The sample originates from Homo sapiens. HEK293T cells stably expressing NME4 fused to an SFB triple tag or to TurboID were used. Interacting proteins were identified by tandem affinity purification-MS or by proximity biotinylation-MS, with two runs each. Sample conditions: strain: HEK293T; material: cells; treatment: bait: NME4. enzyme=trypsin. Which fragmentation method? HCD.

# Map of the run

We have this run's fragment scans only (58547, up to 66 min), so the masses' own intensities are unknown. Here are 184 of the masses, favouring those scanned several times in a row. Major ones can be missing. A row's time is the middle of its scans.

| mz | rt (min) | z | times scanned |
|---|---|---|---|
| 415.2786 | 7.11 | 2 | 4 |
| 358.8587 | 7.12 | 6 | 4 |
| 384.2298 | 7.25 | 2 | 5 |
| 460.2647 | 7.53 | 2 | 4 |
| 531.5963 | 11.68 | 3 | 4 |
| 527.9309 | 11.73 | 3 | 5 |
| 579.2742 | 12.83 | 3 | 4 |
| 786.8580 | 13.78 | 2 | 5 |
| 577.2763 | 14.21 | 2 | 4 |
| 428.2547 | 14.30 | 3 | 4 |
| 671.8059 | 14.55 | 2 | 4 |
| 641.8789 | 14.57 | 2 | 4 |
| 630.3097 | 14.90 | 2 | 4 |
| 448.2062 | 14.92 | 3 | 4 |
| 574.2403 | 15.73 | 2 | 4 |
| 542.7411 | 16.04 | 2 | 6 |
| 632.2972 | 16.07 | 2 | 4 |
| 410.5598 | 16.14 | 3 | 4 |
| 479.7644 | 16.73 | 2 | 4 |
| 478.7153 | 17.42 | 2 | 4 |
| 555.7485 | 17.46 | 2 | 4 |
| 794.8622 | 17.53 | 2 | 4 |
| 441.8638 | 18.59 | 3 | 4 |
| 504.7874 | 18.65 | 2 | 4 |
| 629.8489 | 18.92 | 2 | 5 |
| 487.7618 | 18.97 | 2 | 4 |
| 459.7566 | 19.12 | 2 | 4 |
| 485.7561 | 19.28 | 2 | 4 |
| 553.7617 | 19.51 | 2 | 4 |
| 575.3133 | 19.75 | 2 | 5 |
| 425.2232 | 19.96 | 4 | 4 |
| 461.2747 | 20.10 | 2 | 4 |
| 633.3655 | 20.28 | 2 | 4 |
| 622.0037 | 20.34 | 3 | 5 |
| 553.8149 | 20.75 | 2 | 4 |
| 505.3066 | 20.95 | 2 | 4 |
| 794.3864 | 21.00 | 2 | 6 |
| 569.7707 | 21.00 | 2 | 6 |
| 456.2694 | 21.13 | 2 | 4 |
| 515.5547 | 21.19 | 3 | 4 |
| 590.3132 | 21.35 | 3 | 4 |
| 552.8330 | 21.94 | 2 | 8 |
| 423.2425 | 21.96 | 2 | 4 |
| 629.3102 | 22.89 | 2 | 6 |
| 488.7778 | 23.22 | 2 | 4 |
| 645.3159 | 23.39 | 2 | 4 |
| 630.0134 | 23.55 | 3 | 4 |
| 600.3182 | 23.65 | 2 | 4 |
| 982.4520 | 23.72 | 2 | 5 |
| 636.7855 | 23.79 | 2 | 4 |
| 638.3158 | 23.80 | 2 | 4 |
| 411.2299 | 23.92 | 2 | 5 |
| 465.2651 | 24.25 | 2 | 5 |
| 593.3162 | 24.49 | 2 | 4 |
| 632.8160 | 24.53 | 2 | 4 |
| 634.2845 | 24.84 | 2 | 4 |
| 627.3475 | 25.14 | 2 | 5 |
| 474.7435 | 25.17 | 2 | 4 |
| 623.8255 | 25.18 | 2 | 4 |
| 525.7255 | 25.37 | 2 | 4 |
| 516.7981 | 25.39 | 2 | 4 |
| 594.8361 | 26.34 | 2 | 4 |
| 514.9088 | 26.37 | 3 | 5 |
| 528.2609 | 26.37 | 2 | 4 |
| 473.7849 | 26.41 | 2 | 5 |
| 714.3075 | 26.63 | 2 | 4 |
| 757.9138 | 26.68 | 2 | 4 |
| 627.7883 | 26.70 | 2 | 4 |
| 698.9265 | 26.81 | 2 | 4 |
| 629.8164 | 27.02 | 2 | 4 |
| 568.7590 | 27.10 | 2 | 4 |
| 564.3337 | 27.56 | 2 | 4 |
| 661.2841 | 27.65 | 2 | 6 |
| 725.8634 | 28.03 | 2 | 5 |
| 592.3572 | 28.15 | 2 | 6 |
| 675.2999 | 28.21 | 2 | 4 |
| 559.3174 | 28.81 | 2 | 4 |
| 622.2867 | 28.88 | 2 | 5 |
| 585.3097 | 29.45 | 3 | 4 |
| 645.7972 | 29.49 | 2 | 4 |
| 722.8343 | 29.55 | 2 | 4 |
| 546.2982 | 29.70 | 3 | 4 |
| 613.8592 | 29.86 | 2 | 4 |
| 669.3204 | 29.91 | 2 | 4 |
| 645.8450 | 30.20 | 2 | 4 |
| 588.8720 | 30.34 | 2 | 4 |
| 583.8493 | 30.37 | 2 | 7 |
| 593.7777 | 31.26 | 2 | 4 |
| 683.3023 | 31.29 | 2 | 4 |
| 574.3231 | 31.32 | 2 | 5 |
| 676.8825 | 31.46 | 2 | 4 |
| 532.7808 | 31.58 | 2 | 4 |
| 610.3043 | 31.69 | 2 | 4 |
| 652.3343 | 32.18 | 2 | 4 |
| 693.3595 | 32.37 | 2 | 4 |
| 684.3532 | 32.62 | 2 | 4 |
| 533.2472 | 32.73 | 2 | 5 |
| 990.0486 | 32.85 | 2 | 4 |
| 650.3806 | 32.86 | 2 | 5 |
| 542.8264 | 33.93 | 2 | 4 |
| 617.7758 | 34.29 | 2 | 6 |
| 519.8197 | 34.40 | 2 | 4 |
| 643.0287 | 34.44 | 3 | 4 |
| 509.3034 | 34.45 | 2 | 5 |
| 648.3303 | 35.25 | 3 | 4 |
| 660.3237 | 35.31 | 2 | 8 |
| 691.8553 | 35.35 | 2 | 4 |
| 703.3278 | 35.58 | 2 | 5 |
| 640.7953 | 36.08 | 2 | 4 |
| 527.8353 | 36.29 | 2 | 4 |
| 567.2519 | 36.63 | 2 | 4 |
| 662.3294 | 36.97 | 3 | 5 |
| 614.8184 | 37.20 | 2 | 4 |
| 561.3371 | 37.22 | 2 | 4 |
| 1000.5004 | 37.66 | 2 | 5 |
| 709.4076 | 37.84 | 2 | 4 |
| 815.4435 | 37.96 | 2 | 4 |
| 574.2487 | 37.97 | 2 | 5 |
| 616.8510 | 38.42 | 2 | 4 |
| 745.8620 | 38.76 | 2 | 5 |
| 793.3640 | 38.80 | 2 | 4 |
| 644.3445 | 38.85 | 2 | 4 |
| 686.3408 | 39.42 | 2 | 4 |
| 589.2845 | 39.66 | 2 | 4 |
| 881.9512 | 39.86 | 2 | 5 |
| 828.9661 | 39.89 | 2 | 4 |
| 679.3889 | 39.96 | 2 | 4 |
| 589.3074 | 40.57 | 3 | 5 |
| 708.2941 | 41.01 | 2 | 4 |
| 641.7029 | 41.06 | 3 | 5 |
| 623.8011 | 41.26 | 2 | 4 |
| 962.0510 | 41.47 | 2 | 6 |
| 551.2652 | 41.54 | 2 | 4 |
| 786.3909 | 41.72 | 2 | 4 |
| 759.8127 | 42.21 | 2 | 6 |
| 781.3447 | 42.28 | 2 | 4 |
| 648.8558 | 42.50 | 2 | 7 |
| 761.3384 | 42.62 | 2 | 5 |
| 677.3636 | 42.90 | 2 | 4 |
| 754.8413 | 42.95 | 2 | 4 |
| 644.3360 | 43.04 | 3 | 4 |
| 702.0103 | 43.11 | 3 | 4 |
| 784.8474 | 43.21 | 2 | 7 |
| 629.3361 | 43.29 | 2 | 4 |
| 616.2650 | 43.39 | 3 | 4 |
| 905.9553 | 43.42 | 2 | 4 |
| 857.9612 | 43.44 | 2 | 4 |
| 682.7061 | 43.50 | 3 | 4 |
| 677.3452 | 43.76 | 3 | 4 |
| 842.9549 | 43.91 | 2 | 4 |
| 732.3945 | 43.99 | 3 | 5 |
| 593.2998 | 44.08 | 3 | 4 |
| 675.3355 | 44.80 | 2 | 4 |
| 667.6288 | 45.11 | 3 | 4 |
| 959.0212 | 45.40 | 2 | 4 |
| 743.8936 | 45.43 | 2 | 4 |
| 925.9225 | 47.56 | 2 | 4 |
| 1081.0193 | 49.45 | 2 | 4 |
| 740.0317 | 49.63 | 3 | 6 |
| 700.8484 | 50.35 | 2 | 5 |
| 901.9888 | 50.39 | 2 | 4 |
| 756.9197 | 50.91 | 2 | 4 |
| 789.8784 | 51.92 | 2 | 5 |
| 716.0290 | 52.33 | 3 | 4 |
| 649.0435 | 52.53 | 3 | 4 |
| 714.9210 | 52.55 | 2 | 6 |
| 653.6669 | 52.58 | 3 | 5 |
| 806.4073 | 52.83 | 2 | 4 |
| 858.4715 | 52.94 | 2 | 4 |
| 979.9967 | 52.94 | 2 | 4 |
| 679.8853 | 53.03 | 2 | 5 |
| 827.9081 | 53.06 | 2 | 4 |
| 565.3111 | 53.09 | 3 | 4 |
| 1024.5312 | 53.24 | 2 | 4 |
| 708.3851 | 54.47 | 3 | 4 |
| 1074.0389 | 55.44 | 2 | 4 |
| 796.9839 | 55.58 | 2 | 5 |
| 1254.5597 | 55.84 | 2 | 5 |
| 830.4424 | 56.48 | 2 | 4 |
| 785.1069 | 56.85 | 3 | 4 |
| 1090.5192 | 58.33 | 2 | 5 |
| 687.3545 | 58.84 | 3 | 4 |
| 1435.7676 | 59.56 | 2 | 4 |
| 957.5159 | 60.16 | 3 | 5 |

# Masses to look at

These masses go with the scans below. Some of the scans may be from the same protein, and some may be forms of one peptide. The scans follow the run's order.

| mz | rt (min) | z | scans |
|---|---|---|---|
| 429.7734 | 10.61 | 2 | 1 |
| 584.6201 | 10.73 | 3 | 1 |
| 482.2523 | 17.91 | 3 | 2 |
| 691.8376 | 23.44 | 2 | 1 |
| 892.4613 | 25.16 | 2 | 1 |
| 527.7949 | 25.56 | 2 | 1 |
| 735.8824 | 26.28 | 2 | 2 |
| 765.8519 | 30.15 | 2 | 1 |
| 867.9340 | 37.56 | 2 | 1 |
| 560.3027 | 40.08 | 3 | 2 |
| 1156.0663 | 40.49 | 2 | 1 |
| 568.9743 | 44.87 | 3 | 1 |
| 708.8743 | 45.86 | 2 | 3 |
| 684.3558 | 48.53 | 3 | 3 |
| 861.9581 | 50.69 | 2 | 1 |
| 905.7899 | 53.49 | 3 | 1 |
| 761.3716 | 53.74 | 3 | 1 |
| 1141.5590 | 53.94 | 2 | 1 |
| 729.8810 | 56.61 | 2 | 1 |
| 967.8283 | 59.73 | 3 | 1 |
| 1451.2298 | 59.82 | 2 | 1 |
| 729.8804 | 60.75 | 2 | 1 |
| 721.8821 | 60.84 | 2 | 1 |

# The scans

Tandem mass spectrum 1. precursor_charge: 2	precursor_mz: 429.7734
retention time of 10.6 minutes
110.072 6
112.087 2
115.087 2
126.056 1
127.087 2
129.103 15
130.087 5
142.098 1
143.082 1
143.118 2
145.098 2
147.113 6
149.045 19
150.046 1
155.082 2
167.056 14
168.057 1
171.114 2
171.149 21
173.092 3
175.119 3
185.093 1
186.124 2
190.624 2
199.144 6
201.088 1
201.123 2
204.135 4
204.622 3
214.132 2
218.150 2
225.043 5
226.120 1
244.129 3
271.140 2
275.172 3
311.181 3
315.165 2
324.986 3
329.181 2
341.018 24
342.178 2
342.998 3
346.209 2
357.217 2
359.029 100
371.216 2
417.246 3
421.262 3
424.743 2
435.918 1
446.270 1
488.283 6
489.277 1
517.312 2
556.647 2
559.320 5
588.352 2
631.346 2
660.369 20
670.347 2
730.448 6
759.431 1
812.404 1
Leading candidate: KGSVLVAGK
Match probability: 0.90
Peaks accounted for: 147.113 = y1, 204.135 = y2, 275.172 = y3, 730.448 = y8, 186.124 = b2, 129.103 = y1-H2O, 130.087 = y1-NH3, 357.217 = y4-NH3, 421.262 = prec-NH3 2+
Likely also present: VVTAAAQAK (2+), giving 199.144 = b2, 218.150 = y2, 346.209 = y3, 417.246 = y4, 488.283 = y5, 559.320 = y6, 660.369 = y7

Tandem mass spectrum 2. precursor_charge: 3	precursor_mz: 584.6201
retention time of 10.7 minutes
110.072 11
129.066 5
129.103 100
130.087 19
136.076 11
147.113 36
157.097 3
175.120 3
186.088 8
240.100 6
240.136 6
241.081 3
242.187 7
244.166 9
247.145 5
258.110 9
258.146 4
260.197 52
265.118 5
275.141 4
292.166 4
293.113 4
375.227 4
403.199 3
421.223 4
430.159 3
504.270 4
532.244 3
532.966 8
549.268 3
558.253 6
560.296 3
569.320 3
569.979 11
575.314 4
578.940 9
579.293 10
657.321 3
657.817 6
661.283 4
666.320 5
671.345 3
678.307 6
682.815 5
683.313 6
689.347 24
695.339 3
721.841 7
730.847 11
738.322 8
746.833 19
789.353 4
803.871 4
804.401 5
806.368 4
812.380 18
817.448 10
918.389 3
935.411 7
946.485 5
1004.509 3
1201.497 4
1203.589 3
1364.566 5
Leading candidate: KYEQEQEKGQEDLK
Match probability: 0.99
Peaks accounted for: 147.113 = y1, 260.197 = y2, 375.227 = y3, 504.270 = y4, 689.347 = y6, 817.448 = y7, 946.485 = y8, 1203.589 = y10, 666.320 = y11 2+, 730.847 = y12 2+, 812.380 = y13 2+, 292.166 = b2, 549.268 = b4, 275.141 = b4 2+, 678.307 = b5, 806.368 = b6, 935.411 = b7, 746.833 = b12 2+, 129.103 = y1-H2O, 130.087 = y1-NH3, 242.187 = y2-H2O, 657.321 = y11-H2O 2+, 657.817 = y11-NH3 2+, 721.841 = y12-H2O 2+, 803.871 = y13-NH3 2+, 403.199 = b3-H2O, 532.244 = b4-NH3, 661.283 = b5-NH3, 918.389 = b7-NH3, 738.322 = b12-NH3 2+, 578.940 = prec-NH3 3+, 186.088 = int(GQ), 240.100 = int(EQ-H2O), 240.136 = int(EK-H2O), 258.110 = int(EQ), 258.146 = int(EK), 265.118 = int(YE-CO), 293.113 = int(YE), 430.159 = int(GQED), 136.076 = immonium Y

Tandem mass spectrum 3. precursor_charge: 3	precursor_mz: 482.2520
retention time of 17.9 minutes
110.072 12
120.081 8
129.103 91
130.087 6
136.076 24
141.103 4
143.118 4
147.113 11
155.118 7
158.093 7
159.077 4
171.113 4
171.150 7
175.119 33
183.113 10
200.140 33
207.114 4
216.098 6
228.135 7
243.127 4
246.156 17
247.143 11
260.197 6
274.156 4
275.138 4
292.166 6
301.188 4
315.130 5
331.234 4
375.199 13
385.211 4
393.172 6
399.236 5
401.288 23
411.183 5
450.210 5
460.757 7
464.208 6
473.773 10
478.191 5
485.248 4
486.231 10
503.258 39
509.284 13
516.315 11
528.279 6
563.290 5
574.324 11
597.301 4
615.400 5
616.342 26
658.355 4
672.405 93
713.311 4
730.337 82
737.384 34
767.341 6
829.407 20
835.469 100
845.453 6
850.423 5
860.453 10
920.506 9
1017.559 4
Leading candidate: RLEESDVLQEAR
Match probability: 0.99
Peaks accounted for: 175.119 = y1, 246.156 = y2, 375.199 = y3, 503.258 = y4, 616.342 = y5, 399.236 = b3, 528.279 = b4, 730.337 = b6, 829.407 = b7, 158.093 = y1-NH3, 485.248 = y4-H2O, 486.231 = y4-NH3, 243.127 = y4-H2O 2+, 597.301 = b5-H2O, 713.311 = b6-NH3
Likely also present: KYGVDLIR (2+), giving 292.166 = b2, 401.288 = y3, 516.315 = y4, 672.405 = y6, 835.469 = y7

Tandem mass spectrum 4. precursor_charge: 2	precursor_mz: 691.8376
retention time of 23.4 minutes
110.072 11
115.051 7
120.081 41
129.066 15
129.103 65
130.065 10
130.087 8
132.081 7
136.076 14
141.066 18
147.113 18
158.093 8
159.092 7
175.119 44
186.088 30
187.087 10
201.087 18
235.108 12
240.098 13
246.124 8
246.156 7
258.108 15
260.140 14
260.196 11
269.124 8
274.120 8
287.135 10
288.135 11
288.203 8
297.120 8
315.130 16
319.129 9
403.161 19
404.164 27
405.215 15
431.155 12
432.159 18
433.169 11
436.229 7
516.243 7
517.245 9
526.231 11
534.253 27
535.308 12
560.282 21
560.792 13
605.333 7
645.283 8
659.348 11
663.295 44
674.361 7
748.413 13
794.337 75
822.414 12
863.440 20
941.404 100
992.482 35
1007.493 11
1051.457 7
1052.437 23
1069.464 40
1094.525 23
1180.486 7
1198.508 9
Leading candidate: DFKEN[Deamidated]NVVFNR
Match probability: 0.95
Peaks accounted for: 175.119 = y1, 436.229 = y3, 748.413 = y6, 863.440 = y7, 992.482 = y8, 560.792 = y9 2+, 1094.525 = b9, 158.093 = y1-NH3, 235.108 = a2, 120.081 = immonium F

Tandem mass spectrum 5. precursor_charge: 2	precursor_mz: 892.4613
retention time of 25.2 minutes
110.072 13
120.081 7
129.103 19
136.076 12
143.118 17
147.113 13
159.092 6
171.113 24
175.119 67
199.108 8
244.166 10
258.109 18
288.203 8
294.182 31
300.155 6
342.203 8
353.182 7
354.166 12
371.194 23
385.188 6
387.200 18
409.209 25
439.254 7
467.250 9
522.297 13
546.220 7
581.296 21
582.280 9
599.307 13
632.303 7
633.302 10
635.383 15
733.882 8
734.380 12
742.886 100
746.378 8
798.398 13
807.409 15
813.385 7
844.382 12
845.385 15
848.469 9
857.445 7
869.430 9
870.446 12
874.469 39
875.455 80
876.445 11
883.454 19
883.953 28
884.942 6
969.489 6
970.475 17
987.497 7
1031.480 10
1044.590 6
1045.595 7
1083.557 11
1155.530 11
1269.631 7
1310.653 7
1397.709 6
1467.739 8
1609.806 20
Leading candidate: AVEPTWLTASNARPDR
Match probability: 0.90
Peaks accounted for: 175.119 = y1, 387.200 = y3, 987.497 = y9, 742.886 = y13 2+, 807.409 = y14 2+, 171.113 = b2, 300.155 = b3, 1397.709 = b13, 1609.806 = b15, 798.398 = y7-NH3, 869.430 = y8-NH3, 970.475 = y9-NH3, 1083.557 = y10-NH3, 1269.631 = y11-NH3, 1467.739 = y13-NH3, 733.882 = y13-H2O 2+, 734.380 = y13-NH3 2+, 143.118 = a2, 883.454 = prec-H2O 2+, 883.953 = prec-NH3 2+, 199.108 = int(PT), 385.188 = int(PTW), 159.092 = immonium W

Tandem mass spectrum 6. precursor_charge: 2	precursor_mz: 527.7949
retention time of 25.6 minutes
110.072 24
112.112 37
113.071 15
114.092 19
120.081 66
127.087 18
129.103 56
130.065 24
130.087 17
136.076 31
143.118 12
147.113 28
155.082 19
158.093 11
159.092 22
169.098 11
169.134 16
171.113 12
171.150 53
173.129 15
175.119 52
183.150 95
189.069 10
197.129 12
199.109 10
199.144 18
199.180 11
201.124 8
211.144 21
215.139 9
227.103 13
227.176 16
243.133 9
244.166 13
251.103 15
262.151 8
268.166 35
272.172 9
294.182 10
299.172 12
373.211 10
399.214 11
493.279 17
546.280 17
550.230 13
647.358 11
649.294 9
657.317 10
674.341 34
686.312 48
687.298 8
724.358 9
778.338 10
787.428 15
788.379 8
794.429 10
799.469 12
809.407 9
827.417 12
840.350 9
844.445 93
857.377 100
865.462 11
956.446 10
Leading candidate: [Delta:H(2)C(2)]-ALGLQFHSR
Match probability: 0.80
Runners-up: none of these, 0.20
Peaks accounted for: 175.119 = y1, 262.151 = y2, 399.214 = y3, 546.280 = y4, 674.341 = y5, 787.428 = y6, 844.445 = y7, 211.144 = b2, 268.166 = b3, 158.093 = y1-NH3, 657.317 = y5-NH3, 827.417 = y7-NH3, 183.150 = a2, 299.172 = int(GLQ), 110.072 = immonium H, 120.081 = immonium F

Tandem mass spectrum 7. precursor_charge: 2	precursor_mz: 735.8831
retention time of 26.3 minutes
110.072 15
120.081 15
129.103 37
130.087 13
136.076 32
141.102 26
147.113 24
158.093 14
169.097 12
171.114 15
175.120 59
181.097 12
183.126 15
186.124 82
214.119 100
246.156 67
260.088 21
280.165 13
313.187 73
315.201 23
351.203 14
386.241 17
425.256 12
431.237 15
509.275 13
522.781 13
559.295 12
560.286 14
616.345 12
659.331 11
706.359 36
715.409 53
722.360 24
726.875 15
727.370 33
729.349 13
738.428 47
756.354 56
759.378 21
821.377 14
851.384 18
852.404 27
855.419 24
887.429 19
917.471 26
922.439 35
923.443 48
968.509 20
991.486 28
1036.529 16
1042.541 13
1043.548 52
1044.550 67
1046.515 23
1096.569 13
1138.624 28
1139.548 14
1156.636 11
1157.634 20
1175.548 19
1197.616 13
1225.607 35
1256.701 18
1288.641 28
Relative to scan 3, this peptide measures about 26.02 Da heavier. Shared peaks include scan 3's y1, y2 and y5. Moved by the same mass: that scan's b3 to 425.256, b6 to 756.354, b7 to 855.419.
Leading candidate: [Delta:H(2)C(2)]-RLEESDVLQEAR
Match probability: 0.80
Runners-up: none of these, 0.20
Peaks accounted for: 175.120 = y1, 246.156 = y2, 616.345 = y5, 715.409 = y6, 917.471 = y8, 1046.515 = y9, 1175.548 = y10, 1288.641 = y11, 183.126 = b1, 425.256 = b3, 756.354 = b6, 855.419 = b7, 968.509 = b8, 1096.569 = b9, 1225.607 = b10, 158.093 = y1-NH3, 1197.616 = a10, 726.875 = prec-H2O 2+, 727.370 = prec-NH3 2+

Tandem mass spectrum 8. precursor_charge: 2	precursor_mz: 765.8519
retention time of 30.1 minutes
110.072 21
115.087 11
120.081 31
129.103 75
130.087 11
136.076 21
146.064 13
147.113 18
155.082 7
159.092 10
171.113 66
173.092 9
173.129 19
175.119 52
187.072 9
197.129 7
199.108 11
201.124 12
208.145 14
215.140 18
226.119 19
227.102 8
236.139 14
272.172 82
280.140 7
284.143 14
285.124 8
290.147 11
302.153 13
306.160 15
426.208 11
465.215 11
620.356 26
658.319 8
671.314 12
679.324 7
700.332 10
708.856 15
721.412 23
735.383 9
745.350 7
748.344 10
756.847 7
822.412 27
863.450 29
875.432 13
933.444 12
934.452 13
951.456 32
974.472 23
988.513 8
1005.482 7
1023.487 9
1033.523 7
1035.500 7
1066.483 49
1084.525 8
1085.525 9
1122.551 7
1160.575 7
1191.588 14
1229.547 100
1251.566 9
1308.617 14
Leading candidate: [Delta:H(2)C(2)]-M[Oxidation]KYDESDNAFIR
Match probability: 0.90
Peaks accounted for: 175.119 = y1, 620.356 = y5, 735.383 = y6, 822.412 = y7, 951.456 = y8, 1066.483 = y9, 1229.547 = y10, 679.324 = y11 2+, 302.153 = b2, 465.215 = b3, 933.444 = y8-H2O, 284.143 = b2-H2O, 285.124 = b2-NH3, 146.064 = a1, 756.847 = prec-H2O 2+, 120.081 = immonium F, 136.076 = immonium Y, 934.452 = y8-H2O isotope

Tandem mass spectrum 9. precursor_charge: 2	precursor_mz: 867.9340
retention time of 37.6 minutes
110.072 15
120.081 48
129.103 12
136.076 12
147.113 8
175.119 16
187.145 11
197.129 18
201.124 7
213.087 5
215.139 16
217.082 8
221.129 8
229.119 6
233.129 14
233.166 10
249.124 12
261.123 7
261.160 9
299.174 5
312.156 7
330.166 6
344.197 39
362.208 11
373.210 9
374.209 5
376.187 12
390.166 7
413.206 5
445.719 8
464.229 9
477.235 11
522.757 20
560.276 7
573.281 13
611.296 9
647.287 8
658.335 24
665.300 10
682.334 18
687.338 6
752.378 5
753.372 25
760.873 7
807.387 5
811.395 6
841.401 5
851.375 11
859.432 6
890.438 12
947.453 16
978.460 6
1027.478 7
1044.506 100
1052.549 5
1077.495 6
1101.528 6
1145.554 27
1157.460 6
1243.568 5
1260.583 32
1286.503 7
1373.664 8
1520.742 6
Leading candidate: ITFLDTPGHAAFSAMR
Match probability: 0.99
Peaks accounted for: 175.119 = y1, 464.229 = y4, 611.296 = y5, 682.334 = y6, 753.372 = y7, 890.438 = y8, 445.719 = y8 2+, 947.453 = y9, 1044.506 = y10, 522.757 = y10 2+, 1145.554 = y11, 573.281 = y11 2+, 1260.583 = y12, 1373.664 = y13, 687.338 = y13 2+, 1520.742 = y14, 760.873 = y14 2+, 811.395 = y15 2+, 215.139 = b2, 362.208 = b3, 1027.478 = y10-NH3, 197.129 = b2-H2O, 344.197 = b3-H2O, 187.145 = a2, 859.432 = prec-NH3 2+, 201.124 = int(LD-CO), 217.082 = int(DT), 221.129 = int(TF-CO), 229.119 = int(LD), 233.166 = int(FL-CO), 249.124 = int(TF), 261.160 = int(FL), 312.156 = int(LDT-H2O), 330.166 = int(LDT), 376.187 = int(FLD), 477.235 = int(TFLD), 110.072 = immonium H, 120.081 = immonium F

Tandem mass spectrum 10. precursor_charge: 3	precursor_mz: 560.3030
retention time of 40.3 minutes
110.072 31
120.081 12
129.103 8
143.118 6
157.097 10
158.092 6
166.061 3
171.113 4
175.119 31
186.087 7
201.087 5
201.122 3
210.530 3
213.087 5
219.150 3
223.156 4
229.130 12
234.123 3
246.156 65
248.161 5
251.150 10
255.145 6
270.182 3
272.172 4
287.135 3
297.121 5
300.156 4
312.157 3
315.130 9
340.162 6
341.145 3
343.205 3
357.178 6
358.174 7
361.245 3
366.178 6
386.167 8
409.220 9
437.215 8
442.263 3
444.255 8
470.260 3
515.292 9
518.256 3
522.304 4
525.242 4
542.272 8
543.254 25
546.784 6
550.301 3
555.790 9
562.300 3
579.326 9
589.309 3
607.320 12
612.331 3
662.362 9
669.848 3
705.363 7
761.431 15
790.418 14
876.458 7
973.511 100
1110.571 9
Leading candidate: VGLADLHPDVFATAPR
Match probability: 0.99
Peaks accounted for: 175.119 = y1, 272.172 = y2, 343.205 = y3, 444.255 = y4, 515.292 = y5, 662.362 = y6, 761.431 = y7, 876.458 = y8, 973.511 = y9, 1110.571 = y10, 555.790 = y10 2+, 612.331 = y11 2+, 669.848 = y12 2+, 705.363 = y13 2+, 790.418 = y15 2+, 157.097 = b2, 270.182 = b3, 158.092 = y1-NH3, 255.145 = y2-NH3, 546.784 = y10-H2O 2+, 129.103 = a2, 143.118 = int(GL-CO), 171.113 = int(GL), 213.087 = int(PD), 223.156 = int(LH-CO), 251.150 = int(LH), 300.156 = int(LAD), 312.157 = int(PDV), 357.178 = int(GLAD), 366.178 = int(DLH), 437.215 = int(ADLH), 110.072 = immonium H, 120.081 = immonium F

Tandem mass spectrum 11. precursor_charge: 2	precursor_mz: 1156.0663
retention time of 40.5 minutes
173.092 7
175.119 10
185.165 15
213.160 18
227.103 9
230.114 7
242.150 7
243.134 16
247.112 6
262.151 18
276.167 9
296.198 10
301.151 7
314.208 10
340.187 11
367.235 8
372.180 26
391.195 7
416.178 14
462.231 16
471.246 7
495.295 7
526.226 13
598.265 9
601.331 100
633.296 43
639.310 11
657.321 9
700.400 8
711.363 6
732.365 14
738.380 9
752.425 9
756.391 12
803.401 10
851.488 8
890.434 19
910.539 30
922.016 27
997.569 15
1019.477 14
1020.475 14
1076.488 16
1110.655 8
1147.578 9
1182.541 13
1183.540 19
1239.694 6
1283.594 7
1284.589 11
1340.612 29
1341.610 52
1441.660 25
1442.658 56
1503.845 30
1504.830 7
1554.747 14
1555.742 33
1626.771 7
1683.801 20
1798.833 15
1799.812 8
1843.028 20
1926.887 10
Leading candidate: [Gln->pyro-Glu]-QLM[Oxidation]NQSQNEELSPLVPVETR
Match probability: 0.90
Peaks accounted for: 175.119 = y1, 276.167 = y2, 601.331 = y5, 700.400 = y6, 910.539 = y8, 997.569 = y9, 1110.655 = y10, 1239.694 = y11

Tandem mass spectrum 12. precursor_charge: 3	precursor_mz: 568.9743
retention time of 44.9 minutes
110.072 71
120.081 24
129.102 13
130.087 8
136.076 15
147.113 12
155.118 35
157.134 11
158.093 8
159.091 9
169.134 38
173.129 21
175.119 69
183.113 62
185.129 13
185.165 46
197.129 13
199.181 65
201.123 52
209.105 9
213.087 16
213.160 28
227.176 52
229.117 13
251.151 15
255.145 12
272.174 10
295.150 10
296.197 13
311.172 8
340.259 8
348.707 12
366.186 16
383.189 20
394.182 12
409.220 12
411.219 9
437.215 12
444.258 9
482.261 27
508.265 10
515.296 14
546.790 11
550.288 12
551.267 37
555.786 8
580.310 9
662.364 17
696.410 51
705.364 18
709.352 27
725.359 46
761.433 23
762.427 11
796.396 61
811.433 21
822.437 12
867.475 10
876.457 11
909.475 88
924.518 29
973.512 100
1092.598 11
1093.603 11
Compared with scan 10, this peptide measures about 26.01 Da heavier. The peaks in common include that scan's y4, y5, y6, y7, y8, y9, y10 2+ and y13 2+. Shifted by that mass: scan 10's b2 to 183.113, b3 to 296.197.
Leading candidate: [Delta:H(2)C(2)]-VGLADLHPDVFATAPR
Match probability: 0.90
Peaks accounted for: 175.119 = y1, 272.174 = y2, 444.258 = y4, 515.296 = y5, 662.364 = y6, 761.433 = y7, 876.457 = y8, 973.512 = y9, 555.786 = y10 2+, 705.364 = y13 2+, 183.113 = b2, 296.197 = b3, 482.261 = b5, 158.093 = y1-NH3, 255.145 = y2-NH3, 546.790 = y10-H2O 2+, 155.118 = a2, 437.215 = int(ADLH), 110.072 = immonium H, 120.081 = immonium F

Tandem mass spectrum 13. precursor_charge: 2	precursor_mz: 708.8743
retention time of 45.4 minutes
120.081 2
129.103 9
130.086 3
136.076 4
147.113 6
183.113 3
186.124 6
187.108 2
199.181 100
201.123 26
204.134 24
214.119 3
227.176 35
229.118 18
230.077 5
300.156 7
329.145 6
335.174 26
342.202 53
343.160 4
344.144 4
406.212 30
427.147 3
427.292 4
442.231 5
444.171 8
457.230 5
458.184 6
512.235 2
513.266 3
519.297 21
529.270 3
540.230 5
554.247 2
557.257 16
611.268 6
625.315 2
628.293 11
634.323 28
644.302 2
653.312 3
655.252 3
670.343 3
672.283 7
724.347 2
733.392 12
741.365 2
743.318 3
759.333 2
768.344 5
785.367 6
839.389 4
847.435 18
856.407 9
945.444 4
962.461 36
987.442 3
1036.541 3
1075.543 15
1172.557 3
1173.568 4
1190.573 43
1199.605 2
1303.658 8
Leading candidate: ILDIDNVDLAMGK
Match probability: 0.99
Peaks accounted for: 147.113 = y1, 204.134 = y2, 335.174 = y3, 406.212 = y4, 519.297 = y5, 634.323 = y6, 733.392 = y7, 847.435 = y8, 962.461 = y9, 1075.543 = y10, 1190.573 = y11, 1303.658 = y12, 227.176 = b2, 342.202 = b3, 129.103 = y1-H2O, 130.086 = y1-NH3, 186.124 = y2-H2O, 187.108 = y2-NH3, 945.444 = y9-NH3, 529.270 = y10-H2O 2+, 1172.557 = y11-H2O, 199.181 = a2, 201.123 = int(LD-CO), 214.119 = int(NV), 229.118 = int(LD), 230.077 = int(DN), 300.156 = int(DLA), 329.145 = int(DNV), 343.160 = int(IDN), 344.144 = int(DID), 442.231 = int(IDNV), 444.171 = int(DNVD), 457.230 = int(LDID), 1173.568 = y11-H2O isotope

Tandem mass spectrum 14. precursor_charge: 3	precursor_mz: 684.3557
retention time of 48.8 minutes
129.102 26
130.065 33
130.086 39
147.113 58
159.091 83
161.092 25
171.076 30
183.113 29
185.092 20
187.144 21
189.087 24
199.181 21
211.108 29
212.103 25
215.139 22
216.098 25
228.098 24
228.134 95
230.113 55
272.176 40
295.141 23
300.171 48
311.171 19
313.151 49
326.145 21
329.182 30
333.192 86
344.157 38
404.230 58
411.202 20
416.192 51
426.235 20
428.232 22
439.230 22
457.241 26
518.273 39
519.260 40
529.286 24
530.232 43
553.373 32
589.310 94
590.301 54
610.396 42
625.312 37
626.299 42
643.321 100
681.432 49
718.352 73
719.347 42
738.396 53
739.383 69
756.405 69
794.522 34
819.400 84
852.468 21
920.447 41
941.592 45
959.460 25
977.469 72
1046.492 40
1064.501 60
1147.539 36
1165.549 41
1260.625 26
Leading candidate: VSDQLEMRSYLDVPRNK with an M+1 precursor
Match probability: 0.30
Runners-up: AGSLQLSSMSAGNSSLRRTK, 0.25; none of these, 0.45
More than one sequence is compatible with the scan.
Peaks accounted for (best match): 147.113 = y1, 959.460 = b8, 1046.492 = b9, 719.347 = b12 2+, 129.102 = y1-H2O, 130.086 = y1-NH3

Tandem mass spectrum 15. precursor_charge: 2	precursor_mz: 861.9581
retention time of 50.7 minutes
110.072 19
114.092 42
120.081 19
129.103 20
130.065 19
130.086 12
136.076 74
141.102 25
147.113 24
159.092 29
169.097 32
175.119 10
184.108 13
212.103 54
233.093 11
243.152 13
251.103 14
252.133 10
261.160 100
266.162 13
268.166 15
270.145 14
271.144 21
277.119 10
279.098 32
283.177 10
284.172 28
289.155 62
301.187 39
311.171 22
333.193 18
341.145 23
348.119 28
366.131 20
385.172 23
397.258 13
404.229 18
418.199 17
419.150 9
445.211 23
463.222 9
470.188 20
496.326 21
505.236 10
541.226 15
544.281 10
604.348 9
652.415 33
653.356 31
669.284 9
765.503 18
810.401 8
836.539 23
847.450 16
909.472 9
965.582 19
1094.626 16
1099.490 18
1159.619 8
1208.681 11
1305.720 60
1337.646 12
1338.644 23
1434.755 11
Leading candidate: [Acetyl]-VFEPNEEALGVVLHK
Match probability: 0.80
Runners-up: none of these, 0.20
Peaks accounted for: 147.113 = y1, 284.172 = y2, 397.258 = y3, 496.326 = y4, 652.415 = y6, 765.503 = y7, 836.539 = y8, 965.582 = y9, 1094.626 = y10, 1305.720 = y12, 1434.755 = y13, 289.155 = b2, 418.199 = b3, 129.103 = y1-H2O, 130.086 = y1-NH3, 266.162 = y2-H2O, 271.144 = b2-H2O, 114.092 = a1, 261.160 = a2, 184.108 = int(PN-CO), 212.103 = int(PN), 277.119 = int(FE), 341.145 = int(EPN), 470.188 = int(EPNE), 541.226 = int(PNEEA), 110.072 = immonium H, 120.081 = immonium F

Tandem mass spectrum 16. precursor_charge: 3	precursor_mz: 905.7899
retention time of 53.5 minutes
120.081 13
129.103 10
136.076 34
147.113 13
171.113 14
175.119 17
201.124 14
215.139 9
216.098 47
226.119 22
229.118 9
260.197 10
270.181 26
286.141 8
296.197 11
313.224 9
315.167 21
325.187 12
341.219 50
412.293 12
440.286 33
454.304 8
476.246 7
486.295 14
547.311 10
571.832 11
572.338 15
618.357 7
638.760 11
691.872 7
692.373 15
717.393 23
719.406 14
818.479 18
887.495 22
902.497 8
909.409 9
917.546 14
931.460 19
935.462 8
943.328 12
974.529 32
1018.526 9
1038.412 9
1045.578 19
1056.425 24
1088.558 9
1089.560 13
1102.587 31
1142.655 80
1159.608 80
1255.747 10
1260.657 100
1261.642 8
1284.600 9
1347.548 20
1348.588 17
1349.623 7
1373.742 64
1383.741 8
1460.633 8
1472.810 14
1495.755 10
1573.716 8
Leading candidate: HPDYDEEGLYGAILPQVVTAGTITR
Match probability: 0.99
Peaks accounted for: 175.119 = y1, 618.357 = y6, 719.406 = y7, 818.479 = y8, 917.546 = y9, 1142.655 = y11, 571.832 = y11 2+, 1255.747 = y12, 1056.425 = b9, 638.760 = b11 2+, 1347.548 = b12, 1460.633 = b13, 1573.716 = b14, 1038.412 = b9-H2O, 325.187 = int(PQV), 136.076 = immonium Y, 572.338 = y11 2+ isotope

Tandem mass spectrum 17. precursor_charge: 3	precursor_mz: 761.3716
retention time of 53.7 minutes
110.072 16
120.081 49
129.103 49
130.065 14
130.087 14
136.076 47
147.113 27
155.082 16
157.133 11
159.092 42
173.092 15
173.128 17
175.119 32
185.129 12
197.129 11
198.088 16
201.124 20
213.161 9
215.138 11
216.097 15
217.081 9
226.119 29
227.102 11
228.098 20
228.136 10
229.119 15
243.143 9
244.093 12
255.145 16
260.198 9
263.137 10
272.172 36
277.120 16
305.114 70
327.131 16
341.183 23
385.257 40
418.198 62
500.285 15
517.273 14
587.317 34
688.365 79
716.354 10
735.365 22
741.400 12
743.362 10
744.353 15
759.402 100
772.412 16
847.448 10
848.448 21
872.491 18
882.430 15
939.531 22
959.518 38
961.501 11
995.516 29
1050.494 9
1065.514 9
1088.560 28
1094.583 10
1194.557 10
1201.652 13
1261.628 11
Leading candidate: GGTESEMFNKLESIATSDIPR
Match probability: 0.99
Peaks accounted for: 175.119 = y1, 272.172 = y2, 385.257 = y3, 500.285 = y4, 587.317 = y5, 688.365 = y6, 759.402 = y7, 872.491 = y8, 959.518 = y9, 1088.560 = y10, 1201.652 = y11, 216.097 = b3, 1194.557 = b11, 255.145 = y2-NH3, 198.088 = b3-H2O, 327.131 = b4-H2O, 120.081 = immonium F

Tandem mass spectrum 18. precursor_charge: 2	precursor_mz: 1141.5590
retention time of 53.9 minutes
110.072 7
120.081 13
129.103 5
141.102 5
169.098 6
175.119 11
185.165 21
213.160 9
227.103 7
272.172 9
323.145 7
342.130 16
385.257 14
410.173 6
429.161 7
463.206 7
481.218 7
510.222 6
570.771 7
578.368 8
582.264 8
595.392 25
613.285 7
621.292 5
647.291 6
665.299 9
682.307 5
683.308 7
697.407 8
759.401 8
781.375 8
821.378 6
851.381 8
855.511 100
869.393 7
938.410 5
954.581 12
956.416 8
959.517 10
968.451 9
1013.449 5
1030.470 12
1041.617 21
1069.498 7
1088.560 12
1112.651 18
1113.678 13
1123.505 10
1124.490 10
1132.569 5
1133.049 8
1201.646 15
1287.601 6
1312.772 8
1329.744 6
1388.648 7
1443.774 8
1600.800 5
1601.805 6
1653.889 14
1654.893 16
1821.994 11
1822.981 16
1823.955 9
Same neutral mass as scan 17, in a different charge state and at about the same time. The peaks in common include scan 17's y1, y2, y3, y7, y9, y10 and y11.
Leading candidate: GGTESEMFNKLESIATSDIPR
Match probability: 0.90
Peaks accounted for: 175.119 = y1, 272.172 = y2, 385.257 = y3, 759.401 = y7, 959.517 = y9, 1088.560 = y10, 1201.646 = y11, 1329.744 = y12, 1443.774 = y13, 1133.049 = prec-NH3 2+, 120.081 = immonium F

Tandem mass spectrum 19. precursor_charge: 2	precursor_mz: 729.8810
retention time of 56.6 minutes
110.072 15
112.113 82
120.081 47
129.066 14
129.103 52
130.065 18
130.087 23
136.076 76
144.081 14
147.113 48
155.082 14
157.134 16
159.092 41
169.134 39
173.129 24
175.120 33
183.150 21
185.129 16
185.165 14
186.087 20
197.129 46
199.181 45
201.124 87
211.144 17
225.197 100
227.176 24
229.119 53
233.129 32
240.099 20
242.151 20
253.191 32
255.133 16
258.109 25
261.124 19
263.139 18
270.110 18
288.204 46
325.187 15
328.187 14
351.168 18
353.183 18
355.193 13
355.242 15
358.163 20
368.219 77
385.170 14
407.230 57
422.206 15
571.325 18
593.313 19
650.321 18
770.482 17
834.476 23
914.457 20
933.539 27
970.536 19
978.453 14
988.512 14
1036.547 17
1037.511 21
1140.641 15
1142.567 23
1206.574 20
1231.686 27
Leading candidate: [Delta:H(2)C(2)]-ILDIDNVDLAM[Oxidation]GK
Match probability: 0.90
Peaks accounted for: 147.113 = y1, 351.168 = y3, 422.206 = y4, 650.321 = y6, 978.453 = y9, 1206.574 = y11, 253.191 = b2, 368.219 = b3, 129.103 = y1-H2O, 130.087 = y1-NH3, 914.457 = y9-CH4SO, 1142.567 = y11-CH4SO, 112.113 = a1, 225.197 = a2, 328.187 = int(VDL)

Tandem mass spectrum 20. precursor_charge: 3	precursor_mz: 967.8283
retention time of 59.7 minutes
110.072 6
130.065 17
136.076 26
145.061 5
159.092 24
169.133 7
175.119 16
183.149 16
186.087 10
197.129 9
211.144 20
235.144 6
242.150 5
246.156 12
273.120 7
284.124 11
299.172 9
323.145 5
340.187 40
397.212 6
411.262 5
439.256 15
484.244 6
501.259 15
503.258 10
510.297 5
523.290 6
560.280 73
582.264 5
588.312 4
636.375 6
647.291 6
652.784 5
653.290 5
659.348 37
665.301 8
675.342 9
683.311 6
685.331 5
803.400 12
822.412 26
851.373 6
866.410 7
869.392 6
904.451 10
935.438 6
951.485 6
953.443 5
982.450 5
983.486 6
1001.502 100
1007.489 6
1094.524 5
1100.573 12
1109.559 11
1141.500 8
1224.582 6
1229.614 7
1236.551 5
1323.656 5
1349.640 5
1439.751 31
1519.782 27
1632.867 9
Leading candidate: YSWTSQLSPADLIPLEVPTGASSPTQR
Match probability: 0.99
Peaks accounted for: 175.119 = y1, 588.312 = y5, 675.342 = y6, 803.400 = y8, 904.451 = y9, 1001.502 = y10, 501.259 = y10 2+, 1100.573 = y11, 1229.614 = y12, 1439.751 = y14, 866.410 = b7, 953.443 = b8, 1236.551 = b11, 1349.640 = b12, 983.486 = y10-H2O, 284.124 = int(PAD), 340.187 = int(PLE), 397.212 = int(PADL), 439.256 = int(DLIP), 510.297 = int(PADLI), 136.076 = immonium Y, 159.092 = immonium W

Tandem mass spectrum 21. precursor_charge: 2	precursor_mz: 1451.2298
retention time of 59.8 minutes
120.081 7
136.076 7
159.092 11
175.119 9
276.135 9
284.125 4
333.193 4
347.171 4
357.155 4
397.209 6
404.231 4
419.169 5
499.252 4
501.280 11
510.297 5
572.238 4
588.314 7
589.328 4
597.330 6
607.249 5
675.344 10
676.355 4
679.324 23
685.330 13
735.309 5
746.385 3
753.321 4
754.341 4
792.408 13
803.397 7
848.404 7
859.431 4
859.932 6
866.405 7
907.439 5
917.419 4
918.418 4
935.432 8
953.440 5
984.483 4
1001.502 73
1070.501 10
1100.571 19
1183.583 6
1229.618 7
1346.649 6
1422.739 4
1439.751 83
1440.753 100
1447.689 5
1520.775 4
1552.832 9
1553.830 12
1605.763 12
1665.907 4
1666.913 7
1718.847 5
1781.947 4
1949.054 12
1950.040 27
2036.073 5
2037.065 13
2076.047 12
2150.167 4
Same neutral mass as scan 20, in a different charge state and at about the same time. Shared peaks include that scan's y1, y5, y6, y8, y10, y11, y12 and y14.
Leading candidate: YSWTSQLSPADLIPLEVPTGASSPTQR
Match probability: 0.90
Peaks accounted for: 175.119 = y1, 404.231 = y3, 501.280 = y4, 588.314 = y5, 675.344 = y6, 746.385 = y7, 803.397 = y8, 1001.502 = y10, 1100.571 = y11, 1229.618 = y12, 1439.751 = y14, 1552.832 = y15, 1665.907 = y16, 1949.054 = y19, 2036.073 = y20, 753.321 = b6, 866.405 = b7, 953.440 = b8, 984.483 = y10-NH3, 1422.739 = y14-NH3, 419.169 = b3-H2O, 607.249 = b5-H2O, 735.309 = b6-H2O, 848.404 = b7-H2O, 935.432 = b8-H2O, 284.125 = int(PAD), 397.209 = int(PADL), 510.297 = int(PADLI), 136.076 = immonium Y, 159.092 = immonium W, 1440.753 = y14 isotope, 1553.830 = y15 isotope, 1666.913 = y16 isotope

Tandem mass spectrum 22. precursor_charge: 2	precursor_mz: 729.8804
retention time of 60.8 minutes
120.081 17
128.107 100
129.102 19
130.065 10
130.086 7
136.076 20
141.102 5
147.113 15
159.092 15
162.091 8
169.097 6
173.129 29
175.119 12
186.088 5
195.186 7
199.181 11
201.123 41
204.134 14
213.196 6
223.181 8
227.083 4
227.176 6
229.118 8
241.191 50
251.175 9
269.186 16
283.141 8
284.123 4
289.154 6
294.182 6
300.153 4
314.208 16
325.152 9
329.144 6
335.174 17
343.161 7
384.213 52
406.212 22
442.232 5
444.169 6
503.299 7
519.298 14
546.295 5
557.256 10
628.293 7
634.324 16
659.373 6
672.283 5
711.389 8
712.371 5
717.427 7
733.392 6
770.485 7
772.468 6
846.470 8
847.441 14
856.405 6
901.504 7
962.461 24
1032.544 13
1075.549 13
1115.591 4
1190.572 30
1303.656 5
Compared with scan 13, this peptide measures about 42.01 Da heavier. The peaks in common include that scan's y5, y6, y7, y8, y9, y10, y11 and y12. Shifted by that mass: that scan's b2 to 269.186, b3 to 384.213.
Leading candidate: [Acetyl]-ILDIDNVDLAMGK
Match probability: 0.85
Runners-up: none of these, 0.15
Peaks accounted for: 147.113 = y1, 204.134 = y2, 335.174 = y3, 406.212 = y4, 519.298 = y5, 634.324 = y6, 733.392 = y7, 847.441 = y8, 962.461 = y9, 1075.549 = y10, 1190.572 = y11, 1303.656 = y12, 269.186 = b2, 384.213 = b3, 129.102 = y1-H2O, 130.086 = y1-NH3, 251.175 = b2-H2O, 128.107 = a1, 241.191 = a2, 201.123 = int(LD-CO), 229.118 = int(LD), 300.153 = int(DLA), 329.144 = int(DNV), 343.161 = int(IDN), 442.232 = int(IDNV)

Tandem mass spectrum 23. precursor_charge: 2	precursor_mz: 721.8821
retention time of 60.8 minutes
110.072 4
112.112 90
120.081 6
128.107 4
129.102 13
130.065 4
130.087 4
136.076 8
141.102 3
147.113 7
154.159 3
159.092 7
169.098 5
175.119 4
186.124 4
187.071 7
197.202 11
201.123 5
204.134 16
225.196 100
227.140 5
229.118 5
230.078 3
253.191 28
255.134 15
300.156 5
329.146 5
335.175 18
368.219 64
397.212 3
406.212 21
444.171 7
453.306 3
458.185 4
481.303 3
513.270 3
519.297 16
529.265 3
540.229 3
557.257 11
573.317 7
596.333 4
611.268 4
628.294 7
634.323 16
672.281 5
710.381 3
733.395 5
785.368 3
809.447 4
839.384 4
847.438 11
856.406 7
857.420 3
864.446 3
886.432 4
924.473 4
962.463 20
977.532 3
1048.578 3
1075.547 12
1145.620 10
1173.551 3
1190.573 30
Compared with scan 19, the neutral mass is about 16.00 Da lighter. Shared peaks include that scan's b2, b3 and y1. Shifted by that mass: that scan's y3 to 335.175, y4 to 406.212, y6 to 634.323, y9 to 962.463, y11 to 1190.573.
Leading candidate: [Delta:H(2)C(2)]-ILDIDNVDLAMGK
Match probability: 0.85
Runners-up: none of these, 0.15
Peaks accounted for: 147.113 = y1, 204.134 = y2, 335.175 = y3, 406.212 = y4, 519.297 = y5, 634.323 = y6, 733.395 = y7, 847.438 = y8, 962.463 = y9, 1075.547 = y10, 1190.573 = y11, 253.191 = b2, 368.219 = b3, 481.303 = b4, 596.333 = b5, 809.447 = b7, 924.473 = b8, 129.102 = y1-H2O, 130.087 = y1-NH3, 186.124 = y2-H2O, 1173.551 = y11-NH3, 112.112 = a1, 225.196 = a2, 453.306 = a4, 201.123 = int(LD-CO), 229.118 = int(LD), 230.078 = int(DN), 300.156 = int(DLA), 329.146 = int(DNV), 444.171 = int(DNVD)

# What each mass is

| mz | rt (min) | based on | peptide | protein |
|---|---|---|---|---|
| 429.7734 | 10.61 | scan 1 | KGSVLVAGK | MTIF2 |
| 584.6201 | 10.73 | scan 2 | KYEQEQEKGQEDLK | MTIF2 |
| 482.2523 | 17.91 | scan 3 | RLEESDVLQEAR | TIMM44 |
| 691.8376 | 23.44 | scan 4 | DFKEN[Deamidated]NVVFNR | TIMM44 |
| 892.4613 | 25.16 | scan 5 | AVEPTWLTASNARPDR | POLG |
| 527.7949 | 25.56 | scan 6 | [Delta:H(2)C(2)]-ALGLQFHSR (uncertain) | TIMM44, if the peptide is right |
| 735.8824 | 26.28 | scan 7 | [Delta:H(2)C(2)]-RLEESDVLQEAR (uncertain) | TIMM44, if the peptide is right |
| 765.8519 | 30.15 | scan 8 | [Delta:H(2)C(2)]-M[Oxidation]KYDESDNAFIR | TIMM44 |
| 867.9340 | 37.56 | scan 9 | ITFLDTPGHAAFSAMR | MTIF2 |
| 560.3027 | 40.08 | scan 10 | VGLADLHPDVFATAPR | MRPL4 |
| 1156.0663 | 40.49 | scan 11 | [Gln->pyro-Glu]-QLM[Oxidation]NQSQNEELSPLVPVETR | CEP97 |
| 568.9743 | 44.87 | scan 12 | [Delta:H(2)C(2)]-VGLADLHPDVFATAPR | MRPL4 |
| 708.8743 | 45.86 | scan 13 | ILDIDNVDLAMGK | TIMM44 |
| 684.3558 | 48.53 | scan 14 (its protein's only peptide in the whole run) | VSDQLEMRSYLDVPRNK with an M+1 precursor (only a guess) | USF3, if the peptide is right (rests on one peptide) |
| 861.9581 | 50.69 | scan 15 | [Acetyl]-VFEPNEEALGVVLHK (uncertain) | TIMM44, if the peptide is right |
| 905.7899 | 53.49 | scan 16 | HPDYDEEGLYGAILPQVVTAGTITR | POLG |
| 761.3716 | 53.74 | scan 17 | GGTESEMFNKLESIATSDIPR | POLG |
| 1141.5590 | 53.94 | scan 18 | GGTESEMFNKLESIATSDIPR | POLG |
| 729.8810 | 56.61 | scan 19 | [Delta:H(2)C(2)]-ILDIDNVDLAM[Oxidation]GK | TIMM44 |
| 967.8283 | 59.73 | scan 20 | YSWTSQLSPADLIPLEVPTGASSPTQR | POLG |
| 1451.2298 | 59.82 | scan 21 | YSWTSQLSPADLIPLEVPTGASSPTQR | POLG |
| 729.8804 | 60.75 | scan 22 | [Acetyl]-ILDIDNVDLAMGK | TIMM44 |
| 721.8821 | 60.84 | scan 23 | [Delta:H(2)C(2)]-ILDIDNVDLAMGK | TIMM44 |

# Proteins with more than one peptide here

- Scans 1, 2 and 9: 3 peptides of Translation initiation factor IF-2, mitochondrial (MTIF2, P46199). These scans cover residues 230-245, 383-391 and 448-461 of its 727 residues.
- Scans 3, 4, 8, 13, 19, 22 and 23: 4 peptides of Mitochondrial import inner membrane translocase subunit TIM44 (TIMM44, O43615). These scans cover residues 90-101, 247-257, 263-274 and 369-381 of its 452 residues. Scans 6, 7 and 15 may belong here too.
- Scans 5, 16, 17, 18, 20 and 21: 4 peptides of DNA polymerase subunit gamma-1 (POLG, P54098). These scans cover residues 233-259, 828-852, 854-869 and 1051-1071 of its 1239 residues.